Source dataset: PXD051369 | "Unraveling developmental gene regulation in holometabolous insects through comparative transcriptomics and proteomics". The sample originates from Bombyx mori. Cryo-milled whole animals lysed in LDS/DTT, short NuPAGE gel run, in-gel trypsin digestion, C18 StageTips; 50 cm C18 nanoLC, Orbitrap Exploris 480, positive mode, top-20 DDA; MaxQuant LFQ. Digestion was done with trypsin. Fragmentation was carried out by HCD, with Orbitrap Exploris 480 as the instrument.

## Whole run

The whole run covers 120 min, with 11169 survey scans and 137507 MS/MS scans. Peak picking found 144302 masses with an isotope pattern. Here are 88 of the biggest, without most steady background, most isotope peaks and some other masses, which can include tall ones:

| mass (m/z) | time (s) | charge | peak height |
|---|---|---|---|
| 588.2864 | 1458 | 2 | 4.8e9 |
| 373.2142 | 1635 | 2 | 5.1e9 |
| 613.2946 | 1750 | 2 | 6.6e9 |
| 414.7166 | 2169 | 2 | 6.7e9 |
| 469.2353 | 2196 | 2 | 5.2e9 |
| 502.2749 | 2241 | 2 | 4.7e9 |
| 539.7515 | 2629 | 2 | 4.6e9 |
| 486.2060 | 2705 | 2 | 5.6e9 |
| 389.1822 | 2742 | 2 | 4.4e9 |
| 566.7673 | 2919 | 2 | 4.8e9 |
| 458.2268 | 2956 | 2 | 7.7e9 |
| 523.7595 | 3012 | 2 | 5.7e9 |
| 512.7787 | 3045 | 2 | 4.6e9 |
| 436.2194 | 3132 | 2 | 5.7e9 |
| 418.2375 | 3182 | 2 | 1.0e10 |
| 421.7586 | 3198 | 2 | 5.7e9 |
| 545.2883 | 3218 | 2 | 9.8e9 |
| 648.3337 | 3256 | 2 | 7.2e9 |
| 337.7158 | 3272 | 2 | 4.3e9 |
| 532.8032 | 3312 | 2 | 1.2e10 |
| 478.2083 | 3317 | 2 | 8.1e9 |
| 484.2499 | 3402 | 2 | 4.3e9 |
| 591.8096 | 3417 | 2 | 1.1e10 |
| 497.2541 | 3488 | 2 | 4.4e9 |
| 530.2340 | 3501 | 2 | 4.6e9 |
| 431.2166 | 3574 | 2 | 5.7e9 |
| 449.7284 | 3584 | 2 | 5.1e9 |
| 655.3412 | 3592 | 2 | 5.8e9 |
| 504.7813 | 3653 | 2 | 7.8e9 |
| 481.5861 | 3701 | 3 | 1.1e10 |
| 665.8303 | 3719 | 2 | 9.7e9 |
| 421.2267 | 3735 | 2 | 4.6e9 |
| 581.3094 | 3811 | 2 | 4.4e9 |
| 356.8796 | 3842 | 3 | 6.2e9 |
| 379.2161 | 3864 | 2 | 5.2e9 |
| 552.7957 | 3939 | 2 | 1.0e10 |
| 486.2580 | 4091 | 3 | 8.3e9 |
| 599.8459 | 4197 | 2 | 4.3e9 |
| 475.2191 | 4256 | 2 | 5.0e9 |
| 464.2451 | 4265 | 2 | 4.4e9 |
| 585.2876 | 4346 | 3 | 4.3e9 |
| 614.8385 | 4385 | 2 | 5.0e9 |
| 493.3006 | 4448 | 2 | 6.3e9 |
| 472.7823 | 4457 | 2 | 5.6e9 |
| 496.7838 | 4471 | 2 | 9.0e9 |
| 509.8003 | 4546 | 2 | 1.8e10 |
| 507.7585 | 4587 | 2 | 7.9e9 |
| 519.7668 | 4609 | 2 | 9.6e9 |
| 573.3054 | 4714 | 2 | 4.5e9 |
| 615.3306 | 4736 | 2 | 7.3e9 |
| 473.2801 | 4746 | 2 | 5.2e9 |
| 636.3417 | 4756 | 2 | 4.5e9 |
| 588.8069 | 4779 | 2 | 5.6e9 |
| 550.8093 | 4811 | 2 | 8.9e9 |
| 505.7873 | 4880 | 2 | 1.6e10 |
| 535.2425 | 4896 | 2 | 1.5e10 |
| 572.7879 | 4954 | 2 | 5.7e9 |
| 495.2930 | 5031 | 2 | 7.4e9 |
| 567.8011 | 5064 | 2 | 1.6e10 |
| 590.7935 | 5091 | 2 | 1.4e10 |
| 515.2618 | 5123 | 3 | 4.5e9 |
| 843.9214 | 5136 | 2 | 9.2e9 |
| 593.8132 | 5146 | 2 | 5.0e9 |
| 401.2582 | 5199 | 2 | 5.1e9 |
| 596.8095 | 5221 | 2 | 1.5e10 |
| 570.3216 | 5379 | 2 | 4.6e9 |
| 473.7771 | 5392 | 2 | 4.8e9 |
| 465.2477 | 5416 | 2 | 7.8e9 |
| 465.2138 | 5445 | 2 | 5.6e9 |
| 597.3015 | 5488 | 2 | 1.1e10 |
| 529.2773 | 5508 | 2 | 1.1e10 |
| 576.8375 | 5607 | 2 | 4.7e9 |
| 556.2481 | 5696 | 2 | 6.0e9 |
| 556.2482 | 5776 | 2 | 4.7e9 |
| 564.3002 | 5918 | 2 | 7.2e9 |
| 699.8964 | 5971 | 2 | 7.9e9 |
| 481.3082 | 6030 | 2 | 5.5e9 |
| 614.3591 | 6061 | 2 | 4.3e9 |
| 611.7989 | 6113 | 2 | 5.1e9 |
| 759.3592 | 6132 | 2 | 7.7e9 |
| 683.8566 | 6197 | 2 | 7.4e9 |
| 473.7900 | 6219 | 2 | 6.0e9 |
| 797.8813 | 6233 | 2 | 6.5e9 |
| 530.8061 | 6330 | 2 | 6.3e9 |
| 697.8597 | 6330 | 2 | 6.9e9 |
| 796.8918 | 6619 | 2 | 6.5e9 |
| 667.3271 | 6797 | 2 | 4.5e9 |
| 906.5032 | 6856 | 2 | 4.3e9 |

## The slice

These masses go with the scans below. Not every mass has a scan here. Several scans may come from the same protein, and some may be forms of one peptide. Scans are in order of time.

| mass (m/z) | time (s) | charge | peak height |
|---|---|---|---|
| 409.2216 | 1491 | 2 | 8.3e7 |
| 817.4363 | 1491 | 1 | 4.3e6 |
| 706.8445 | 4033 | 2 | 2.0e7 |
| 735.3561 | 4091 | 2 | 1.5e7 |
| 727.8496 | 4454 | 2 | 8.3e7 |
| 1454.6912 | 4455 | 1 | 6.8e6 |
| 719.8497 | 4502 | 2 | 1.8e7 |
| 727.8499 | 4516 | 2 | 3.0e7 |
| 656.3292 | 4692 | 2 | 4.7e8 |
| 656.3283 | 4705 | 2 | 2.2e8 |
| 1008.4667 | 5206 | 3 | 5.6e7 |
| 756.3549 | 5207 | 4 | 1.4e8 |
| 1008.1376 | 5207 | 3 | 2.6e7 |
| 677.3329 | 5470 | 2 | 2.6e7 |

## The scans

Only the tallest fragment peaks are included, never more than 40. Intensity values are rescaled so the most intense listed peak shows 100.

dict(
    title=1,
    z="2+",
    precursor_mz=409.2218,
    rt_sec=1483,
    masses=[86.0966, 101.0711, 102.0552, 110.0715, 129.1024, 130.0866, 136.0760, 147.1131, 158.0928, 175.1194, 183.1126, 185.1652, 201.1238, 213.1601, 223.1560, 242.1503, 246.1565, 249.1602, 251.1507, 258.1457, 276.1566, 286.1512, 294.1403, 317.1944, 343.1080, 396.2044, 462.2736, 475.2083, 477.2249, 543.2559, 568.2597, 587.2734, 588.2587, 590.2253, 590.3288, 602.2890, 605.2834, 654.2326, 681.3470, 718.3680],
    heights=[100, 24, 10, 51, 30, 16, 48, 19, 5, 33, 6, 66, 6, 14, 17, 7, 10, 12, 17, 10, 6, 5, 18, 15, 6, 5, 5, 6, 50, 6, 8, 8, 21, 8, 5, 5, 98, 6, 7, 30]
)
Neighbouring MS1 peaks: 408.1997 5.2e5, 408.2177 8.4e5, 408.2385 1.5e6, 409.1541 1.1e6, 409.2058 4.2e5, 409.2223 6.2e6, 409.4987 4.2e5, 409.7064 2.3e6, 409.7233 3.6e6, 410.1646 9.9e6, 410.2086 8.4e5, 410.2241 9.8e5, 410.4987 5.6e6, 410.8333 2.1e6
Potential peptides:
1. VLQC[Carbamidomethyl]AAR: 0.98
What each peak is: 86.0966: imm. L/I; 605.2834: y5; 185.1652: a2; 477.2249: y4; 175.1194: y1; 718.3680: y6; 101.0711: imm. Q; 588.2587: y5-NH3; 317.1944: y3; 213.1601: b2; 246.1565: y2; 242.1503: int LQ; 158.0928: y1-NH3

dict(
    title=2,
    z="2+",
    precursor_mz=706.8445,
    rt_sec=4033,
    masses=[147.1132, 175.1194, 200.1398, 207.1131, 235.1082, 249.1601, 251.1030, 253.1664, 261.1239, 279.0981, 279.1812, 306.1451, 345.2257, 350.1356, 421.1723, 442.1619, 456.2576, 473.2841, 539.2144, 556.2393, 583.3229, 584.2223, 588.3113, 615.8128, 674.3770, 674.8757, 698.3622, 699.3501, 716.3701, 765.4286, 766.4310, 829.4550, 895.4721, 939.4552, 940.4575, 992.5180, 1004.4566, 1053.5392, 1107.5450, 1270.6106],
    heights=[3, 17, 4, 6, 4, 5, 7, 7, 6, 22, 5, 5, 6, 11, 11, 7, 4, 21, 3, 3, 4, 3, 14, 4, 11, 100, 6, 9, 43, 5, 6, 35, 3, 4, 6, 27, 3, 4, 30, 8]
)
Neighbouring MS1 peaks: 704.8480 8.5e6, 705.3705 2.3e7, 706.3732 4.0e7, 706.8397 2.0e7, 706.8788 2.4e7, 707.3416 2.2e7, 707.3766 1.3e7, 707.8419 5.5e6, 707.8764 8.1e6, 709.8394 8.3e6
Potential peptides:
1. AAYDYIQDQGLR: 0.99
What each peak is: 716.3701: y6; 829.4550: y7; 1107.5450: y9; 992.5180: y8; 279.0981: int YD; 473.2841: y4; 175.1194: y1; 588.3113: y5; 421.1723: b4; 350.1356: int AYD; 699.3501: y6-NH3; 1270.6106: y10; 251.1030: int YD-CO; 442.1619: int YDY; 207.1131: int AY-CO; 345.2257: y3; 698.3622: y6-H2O; 306.1451: b3; 456.2576: y4-NH3; 235.1082: int AY

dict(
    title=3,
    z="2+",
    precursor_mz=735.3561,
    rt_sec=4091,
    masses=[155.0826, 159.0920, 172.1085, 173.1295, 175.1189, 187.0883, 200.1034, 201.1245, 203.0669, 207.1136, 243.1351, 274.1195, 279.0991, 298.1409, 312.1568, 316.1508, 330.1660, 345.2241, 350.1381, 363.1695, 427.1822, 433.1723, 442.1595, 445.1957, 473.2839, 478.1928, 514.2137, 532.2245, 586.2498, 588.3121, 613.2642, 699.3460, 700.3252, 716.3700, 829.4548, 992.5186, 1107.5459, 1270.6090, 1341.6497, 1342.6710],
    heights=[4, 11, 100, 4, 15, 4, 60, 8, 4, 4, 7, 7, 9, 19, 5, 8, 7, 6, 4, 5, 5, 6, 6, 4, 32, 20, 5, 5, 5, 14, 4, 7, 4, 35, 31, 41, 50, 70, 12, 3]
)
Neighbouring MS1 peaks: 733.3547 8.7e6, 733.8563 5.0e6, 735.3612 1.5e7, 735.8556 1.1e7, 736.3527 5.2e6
Against scan 2, this peptide measures about 57.02 Da heavier. The peaks in common include scan 2's y3, y4, y5, y6, y7, y8, y9 and y10. Moved by the same mass: that scan's b3 to 363.1695, b4 to 478.1928.
Potential peptides:
1. [Carbamidomethyl]-AAYDYIQDQGLR: 0.85
What each peak is: 172.1085: a2; 1270.6090: y10; 200.1034: b2; 1107.5459: y9; 992.5186: y8; 716.3700: y6; 473.2839: y4; 829.4548: y7; 478.1928: b4; 175.1189: y1; 588.3121: y5; 1341.6497: y11; 279.0991: int YD; 699.3460: y6-NH3; 442.1595: int YDY; 345.2241: y3; 363.1695: b3; 350.1381: int AYD

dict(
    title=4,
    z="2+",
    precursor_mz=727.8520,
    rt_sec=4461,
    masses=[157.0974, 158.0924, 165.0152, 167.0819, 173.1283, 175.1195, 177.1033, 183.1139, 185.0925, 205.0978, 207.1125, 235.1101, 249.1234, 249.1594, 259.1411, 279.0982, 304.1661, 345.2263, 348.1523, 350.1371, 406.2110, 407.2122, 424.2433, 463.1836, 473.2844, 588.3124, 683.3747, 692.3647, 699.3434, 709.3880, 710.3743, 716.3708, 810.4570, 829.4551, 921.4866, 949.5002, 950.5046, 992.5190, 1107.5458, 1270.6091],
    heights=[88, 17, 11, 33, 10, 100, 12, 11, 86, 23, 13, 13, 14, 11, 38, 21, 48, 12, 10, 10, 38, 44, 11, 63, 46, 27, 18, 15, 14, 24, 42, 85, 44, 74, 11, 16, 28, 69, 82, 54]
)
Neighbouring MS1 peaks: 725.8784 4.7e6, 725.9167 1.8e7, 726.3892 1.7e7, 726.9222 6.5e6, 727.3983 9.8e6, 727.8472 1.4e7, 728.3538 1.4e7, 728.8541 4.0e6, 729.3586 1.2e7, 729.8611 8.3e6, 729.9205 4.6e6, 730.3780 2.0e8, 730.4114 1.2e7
Compared with scan 3, this peptide measures about 15.01 Da lighter. Shared peaks include scan 3's y3, y4, y5, y6, y7, y8, y9 and y10. Moved by the same mass: that scan's b2 to 185.0925, b3 to 348.1523, b4 to 463.1836.
Potential peptides:
1. [Acetyl]-AAYDYIQDQGLR: 0.85
What each peak is: 175.1195: y1; 157.0974: a2; 185.0925: b2; 716.3708: y6; 1107.5458: y9; 829.4551: y7; 992.5190: y8; 463.1836: b4; 1270.6091: y10; 473.2844: y4; 167.0819: b2-H2O; 588.3124: y5; 279.0982: int YD; 158.0924: y1-NH3; 699.3434: y6-NH3; 207.1125: int AY-CO; 235.1101: int AY; 345.2263: y3; 350.1371: int AYD; 348.1523: b3

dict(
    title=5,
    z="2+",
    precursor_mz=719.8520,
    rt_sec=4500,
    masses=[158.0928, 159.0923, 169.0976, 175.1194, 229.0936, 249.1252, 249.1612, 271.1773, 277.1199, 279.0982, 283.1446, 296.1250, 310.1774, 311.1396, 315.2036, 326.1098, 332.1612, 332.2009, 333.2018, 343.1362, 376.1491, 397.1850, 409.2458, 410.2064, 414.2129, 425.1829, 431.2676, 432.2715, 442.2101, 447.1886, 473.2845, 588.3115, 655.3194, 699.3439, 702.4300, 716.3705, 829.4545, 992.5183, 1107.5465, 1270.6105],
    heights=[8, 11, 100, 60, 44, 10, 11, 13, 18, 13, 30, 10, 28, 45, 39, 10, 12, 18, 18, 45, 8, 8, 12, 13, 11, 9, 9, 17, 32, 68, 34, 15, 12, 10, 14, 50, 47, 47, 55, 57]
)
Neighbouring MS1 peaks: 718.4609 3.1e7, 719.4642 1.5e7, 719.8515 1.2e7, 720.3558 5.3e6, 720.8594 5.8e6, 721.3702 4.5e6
Compared with scan 2, this peptide measures about 26.01 Da heavier. Shared peaks include scan 2's y1, y4, y5, y6, y7, y8, y9 and y10. Moved by the same mass: that scan's b3 to 332.1612, b4 to 447.1886.
Potential peptides:
1. [Delta:H(2)C(2)]-AAYDYIQDQGLR: 0.85
What each peak is: 169.0976: b2; 447.1886: b4; 175.1194: y1; 1270.6105: y10; 1107.5465: y9; 716.3705: y6; 829.4545: y7; 992.5183: y8; 473.2845: y4; 588.3115: y5; 271.1773: y2-NH3; 279.0982: int YD; 332.1612: b3; 699.3439: y6-NH3; 158.0928: y1-NH3

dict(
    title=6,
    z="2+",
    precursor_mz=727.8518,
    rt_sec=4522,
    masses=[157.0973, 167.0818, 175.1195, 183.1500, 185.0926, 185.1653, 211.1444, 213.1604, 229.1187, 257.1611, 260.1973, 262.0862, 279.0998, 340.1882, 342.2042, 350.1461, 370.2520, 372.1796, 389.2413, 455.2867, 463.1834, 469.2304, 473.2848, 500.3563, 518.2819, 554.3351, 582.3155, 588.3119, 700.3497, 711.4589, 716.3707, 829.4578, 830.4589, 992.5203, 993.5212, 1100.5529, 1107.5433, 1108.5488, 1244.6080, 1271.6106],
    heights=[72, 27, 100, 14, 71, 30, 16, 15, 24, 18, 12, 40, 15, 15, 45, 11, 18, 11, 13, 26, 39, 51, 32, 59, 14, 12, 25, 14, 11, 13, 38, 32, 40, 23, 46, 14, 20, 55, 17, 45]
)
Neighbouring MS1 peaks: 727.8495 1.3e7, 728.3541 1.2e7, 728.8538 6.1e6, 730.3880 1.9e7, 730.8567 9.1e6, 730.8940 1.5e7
The same precursor as scan 4. Recurring here: scan 4's b4, y1, y4, y5, y6, y7, y8 and y9.
Potential peptides:
1. [Acetyl]-AAYDYIQDQGLR: 0.85
What each peak is: 175.1195: y1; 157.0973: a2; 185.0926: b2; 463.1834: b4; 716.3707: y6; 829.4578: y7; 473.2848: y4; 167.0818: b2-H2O; 992.5203: y8; 1107.5433: y9; 588.3119: y5

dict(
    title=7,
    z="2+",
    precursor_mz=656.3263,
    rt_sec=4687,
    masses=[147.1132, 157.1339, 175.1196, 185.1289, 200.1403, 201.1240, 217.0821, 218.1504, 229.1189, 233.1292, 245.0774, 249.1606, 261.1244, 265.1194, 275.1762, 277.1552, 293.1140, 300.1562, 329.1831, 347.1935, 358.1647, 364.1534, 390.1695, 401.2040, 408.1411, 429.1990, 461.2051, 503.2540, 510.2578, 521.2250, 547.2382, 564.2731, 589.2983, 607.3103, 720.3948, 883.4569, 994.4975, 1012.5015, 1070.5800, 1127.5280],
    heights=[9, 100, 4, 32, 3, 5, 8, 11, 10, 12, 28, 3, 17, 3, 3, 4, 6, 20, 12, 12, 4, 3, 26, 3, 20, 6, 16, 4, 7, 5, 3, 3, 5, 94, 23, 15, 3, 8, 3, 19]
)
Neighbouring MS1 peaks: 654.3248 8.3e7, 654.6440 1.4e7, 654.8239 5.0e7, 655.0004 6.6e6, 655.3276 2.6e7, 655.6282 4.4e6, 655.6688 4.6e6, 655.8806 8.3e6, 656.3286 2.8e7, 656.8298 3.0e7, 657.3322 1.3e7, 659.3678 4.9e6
Potential peptides:
1. ALDEYLPYEAK: 0.99
What each peak is: 157.1339: a2; 607.3103: y5; 185.1289: b2; 245.0774: int DE; 390.1695: int PYE; 720.3948: y6; 300.1562: b3; 408.1411: int DEY; 1127.5280: y9; 261.1244: int PY; 461.2051: int PYEA; 883.4569: y7; 233.1292: int PY-CO; 347.1935: y3; 329.1831: y3-H2O; 218.1504: y2; 229.1189: int LD; 147.1132: y1; 1012.5015: y8; 217.0821: int DE-CO; 510.2578: y4; 429.1990: b4; 293.1140: int EY; 589.2983: y5-H2O; 201.1240: y2-NH3; 521.2250: int LDEY; 277.1552: int YL; 503.2540: int EYLP; 358.1647: int LDE; 564.2731: y9^2; 265.1194: int EY-CO; 249.1606: int YL-CO; 401.2040: a4; 200.1403: y2-H2O; 364.1534: int YEA; 994.4975: y8-H2O

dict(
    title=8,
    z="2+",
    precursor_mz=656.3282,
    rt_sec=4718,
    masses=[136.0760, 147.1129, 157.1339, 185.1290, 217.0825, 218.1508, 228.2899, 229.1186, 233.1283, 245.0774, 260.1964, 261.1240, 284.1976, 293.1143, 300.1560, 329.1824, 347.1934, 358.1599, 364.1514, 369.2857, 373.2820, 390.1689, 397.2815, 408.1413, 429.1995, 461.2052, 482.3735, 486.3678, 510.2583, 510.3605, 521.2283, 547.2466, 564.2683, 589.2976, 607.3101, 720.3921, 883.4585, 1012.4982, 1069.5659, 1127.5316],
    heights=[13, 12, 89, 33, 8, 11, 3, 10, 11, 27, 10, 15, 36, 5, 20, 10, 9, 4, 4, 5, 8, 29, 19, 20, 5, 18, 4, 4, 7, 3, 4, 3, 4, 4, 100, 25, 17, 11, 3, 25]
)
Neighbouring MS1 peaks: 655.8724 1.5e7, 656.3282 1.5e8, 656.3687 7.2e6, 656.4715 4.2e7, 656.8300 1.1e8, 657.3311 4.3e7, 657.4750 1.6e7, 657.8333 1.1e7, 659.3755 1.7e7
The same precursor as scan 7. Recurring here: that scan's y3, y4, y5, y6, y7, y8, y9 and y9^2.
Potential peptides:
1. ALDEYLPYEAK: 0.99
What each peak is: 607.3101: y5; 157.1339: a2; 185.1290: b2; 390.1689: int PYE; 245.0774: int DE; 720.3921: y6; 1127.5316: y9; 408.1413: int DEY; 300.1560: b3; 461.2052: int PYEA; 883.4585: y7; 261.1240: int PY; 136.0760: imm. Y; 147.1129: y1; 233.1283: int PY-CO; 218.1508: y2; 1012.4982: y8; 229.1186: int LD; 329.1824: y3-H2O; 347.1934: y3; 217.0825: int DE-CO; 510.2583: y4; 429.1995: b4; 293.1143: int EY; 589.2976: y5-H2O; 521.2283: int LDEY; 364.1514: int YEA; 564.2683: y9^2; 358.1599: int LDE

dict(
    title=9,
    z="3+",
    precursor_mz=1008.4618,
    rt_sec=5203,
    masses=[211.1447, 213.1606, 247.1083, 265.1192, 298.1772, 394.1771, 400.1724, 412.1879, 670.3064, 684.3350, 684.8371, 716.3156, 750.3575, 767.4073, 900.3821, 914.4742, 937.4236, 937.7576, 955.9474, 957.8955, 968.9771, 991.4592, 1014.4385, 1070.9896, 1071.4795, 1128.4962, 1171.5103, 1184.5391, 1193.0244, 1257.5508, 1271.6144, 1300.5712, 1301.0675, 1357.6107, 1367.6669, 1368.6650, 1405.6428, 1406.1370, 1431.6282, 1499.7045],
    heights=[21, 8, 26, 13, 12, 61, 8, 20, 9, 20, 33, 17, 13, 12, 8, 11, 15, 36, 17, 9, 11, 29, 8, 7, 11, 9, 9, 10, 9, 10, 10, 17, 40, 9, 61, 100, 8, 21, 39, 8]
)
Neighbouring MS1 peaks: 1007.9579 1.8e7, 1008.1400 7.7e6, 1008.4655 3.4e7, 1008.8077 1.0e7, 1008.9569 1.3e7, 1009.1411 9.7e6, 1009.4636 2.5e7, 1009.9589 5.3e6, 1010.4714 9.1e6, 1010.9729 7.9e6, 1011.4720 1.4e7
Potential peptides:
1. LVPLSEQ[Deamidated]DLIDC[Carbamidomethyl]AHPYGGHGC[Carbamidomethyl]SGTWPR: 0.85
What each peak is: 1368.6650: b12-NH3 M+1; 1367.6669: b12-NH3; 1301.0675: y23^2; 1431.6282: y13; 937.7576: y25^3; 1406.1370: y25^2; 716.3156: y13^2; 298.1772: int PLS; 1257.5508: y22^2; 957.8955: y17^2; 1128.4962: y20^2; 1193.0244: y21^2; 1357.6107: y24^2; 1171.5103: y11; 1014.4385: y18^2; 213.1606: b2; 900.3821: y16^2; 1070.9896: y19^2

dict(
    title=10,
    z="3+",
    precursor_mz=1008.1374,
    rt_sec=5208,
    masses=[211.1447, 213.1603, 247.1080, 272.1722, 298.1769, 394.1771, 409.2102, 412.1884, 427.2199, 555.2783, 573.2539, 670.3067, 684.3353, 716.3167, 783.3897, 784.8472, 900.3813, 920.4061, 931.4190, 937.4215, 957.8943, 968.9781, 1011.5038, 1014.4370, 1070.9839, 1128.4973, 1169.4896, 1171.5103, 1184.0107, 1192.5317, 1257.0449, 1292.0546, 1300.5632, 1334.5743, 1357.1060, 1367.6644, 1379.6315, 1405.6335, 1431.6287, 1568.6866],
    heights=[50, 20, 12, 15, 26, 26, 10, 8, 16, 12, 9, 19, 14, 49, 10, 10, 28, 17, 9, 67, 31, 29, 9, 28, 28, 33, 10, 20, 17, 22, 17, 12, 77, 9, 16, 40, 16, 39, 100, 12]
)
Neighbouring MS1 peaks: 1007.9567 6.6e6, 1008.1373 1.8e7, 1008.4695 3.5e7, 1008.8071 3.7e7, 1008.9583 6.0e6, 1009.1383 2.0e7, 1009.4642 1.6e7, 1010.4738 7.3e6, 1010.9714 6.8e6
Against scan 9, the neutral mass is about 0.97 Da lighter. The peaks in common include that scan's y11, y13, y13^2, y16^2, y17^2, y18^2, y19^2 and y20^2. Shifted by that mass, divided by the ion's charge: scan 9's y21^2 to 1192.5317, y22^2 to 1257.0449, y23^2 to 1300.5632, y24^2 to 1357.1060, y25^2 to 1405.6335.
Potential peptides:
1. LVPLSEQDLIDC[Carbamidomethyl]AHPYGGHGC[Carbamidomethyl]SGTWPR: 0.99
What each peak is: 1431.6287: y13; 1300.5632: y23^2; 937.4215: y25^3; 211.1447: int PL; 716.3167: y13^2; 1405.6335: y25^2; 1128.4973: y20^2; 957.8943: y17^2; 1014.4370: y18^2; 1070.9839: y19^2; 900.3813: y16^2; 298.1769: int PLS; 1192.5317: y21^2; 213.1603: b2; 1171.5103: y11; 670.3067: int PLSEQD; 920.4061: y8; 1184.0107: y21-NH3^2; 1257.0449: y22^2; 1357.1060: y24^2; 427.2199: int PLSE; 272.1722: y2; 555.2783: int PLSEQ; 1568.6866: y14; 1292.0546: y23-NH3^2; 784.8472: y14^2; 1334.5743: y12

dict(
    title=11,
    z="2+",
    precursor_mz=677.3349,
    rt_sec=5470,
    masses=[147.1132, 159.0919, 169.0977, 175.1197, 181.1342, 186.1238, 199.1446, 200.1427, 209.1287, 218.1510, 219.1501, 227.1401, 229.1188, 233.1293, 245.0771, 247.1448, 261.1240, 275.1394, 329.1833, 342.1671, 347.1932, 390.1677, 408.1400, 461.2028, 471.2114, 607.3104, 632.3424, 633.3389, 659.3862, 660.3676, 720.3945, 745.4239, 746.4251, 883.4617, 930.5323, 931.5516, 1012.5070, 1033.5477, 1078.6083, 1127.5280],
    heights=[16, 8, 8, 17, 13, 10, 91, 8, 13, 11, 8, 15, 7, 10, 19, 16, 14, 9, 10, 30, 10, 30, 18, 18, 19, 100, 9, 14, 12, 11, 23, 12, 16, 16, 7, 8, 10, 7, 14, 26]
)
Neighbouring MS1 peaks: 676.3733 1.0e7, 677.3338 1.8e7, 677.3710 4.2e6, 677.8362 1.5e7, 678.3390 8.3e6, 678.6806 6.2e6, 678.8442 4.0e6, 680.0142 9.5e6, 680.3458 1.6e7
Compared with scan 8, the neutral mass is about 42.01 Da heavier. The peaks in common include scan 8's y1, y2, y3, y5, y6, y7, y8 and y9. Moved by the same mass: that scan's b2 to 227.1401, b3 to 342.1671, b4 to 471.2114.
Potential peptides:
1. [Acetyl]-ALDEYLPYEAK: 0.85
What each peak is: 607.3104: y5; 199.1446: a2; 342.1671: b3; 390.1677: int PYE; 1127.5280: y9; 720.3945: y6; 471.2114: b4; 245.0771: int DE; 461.2028: int PYEA; 408.1400: int DEY; 883.4617: y7; 147.1132: y1; 227.1401: b2; 261.1240: int PY; 209.1287: b2-H2O; 218.1510: y2; 347.1932: y3; 1012.5070: y8; 233.1293: int PY-CO; 329.1833: y3-H2O; 229.1188: int LD

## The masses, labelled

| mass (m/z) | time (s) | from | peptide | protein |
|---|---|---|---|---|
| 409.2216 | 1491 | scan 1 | VLQC[Carbamidomethyl]AAR | Peptidase C1A papain C-terminal domain-containing protein (A0A8R1WHM5) |
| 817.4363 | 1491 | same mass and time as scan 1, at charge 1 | VLQC[Carbamidomethyl]AAR | Peptidase C1A papain C-terminal domain-containing protein (A0A8R1WHM5) |
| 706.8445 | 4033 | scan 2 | AAYDYIQDQGLR | Peptidase C1A papain C-terminal domain-containing protein (A0A8R1WHM5) |
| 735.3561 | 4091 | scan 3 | [Carbamidomethyl]-AAYDYIQDQGLR | Peptidase C1A papain C-terminal domain-containing protein (A0A8R1WHM5) |
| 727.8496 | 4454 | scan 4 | [Acetyl]-AAYDYIQDQGLR | Peptidase C1A papain C-terminal domain-containing protein (A0A8R1WHM5) |
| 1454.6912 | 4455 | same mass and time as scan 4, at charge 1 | [Acetyl]-AAYDYIQDQGLR | Peptidase C1A papain C-terminal domain-containing protein (A0A8R1WHM5) |
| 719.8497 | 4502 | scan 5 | [Delta:H(2)C(2)]-AAYDYIQDQGLR | Peptidase C1A papain C-terminal domain-containing protein (A0A8R1WHM5) |
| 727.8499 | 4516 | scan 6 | [Acetyl]-AAYDYIQDQGLR | Peptidase C1A papain C-terminal domain-containing protein (A0A8R1WHM5) |
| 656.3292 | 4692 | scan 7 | ALDEYLPYEAK | Peptidase C1A papain C-terminal domain-containing protein (A0A8R1WHM5) |
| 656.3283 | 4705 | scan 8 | ALDEYLPYEAK | Peptidase C1A papain C-terminal domain-containing protein (A0A8R1WHM5) |
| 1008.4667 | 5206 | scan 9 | LVPLSEQ[Deamidated]DLIDC[Carbamidomethyl]AHPYGGHGC[Carbamidomethyl]SGTWPR | Peptidase C1A papain C-terminal domain-containing protein (A0A8R1WHM5) |
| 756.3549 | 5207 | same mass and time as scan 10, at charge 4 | LVPLSEQDLIDC[Carbamidomethyl]AHPYGGHGC[Carbamidomethyl]SGTWPR | Peptidase C1A papain C-terminal domain-containing protein (A0A8R1WHM5) |
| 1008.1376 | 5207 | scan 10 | LVPLSEQDLIDC[Carbamidomethyl]AHPYGGHGC[Carbamidomethyl]SGTWPR | Peptidase C1A papain C-terminal domain-containing protein (A0A8R1WHM5) |
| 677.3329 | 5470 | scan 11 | [Acetyl]-ALDEYLPYEAK | Peptidase C1A papain C-terminal domain-containing protein (A0A8R1WHM5) |

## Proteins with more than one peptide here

- Scans 1, 2, 3, 4, 5, 6, 7, 8, 9, 10 and 11: 4 peptides of Peptidase C1A papain C-terminal domain-containing protein (A0A8R1WHM5). These scans cover residues 600-656 of its 820 residues.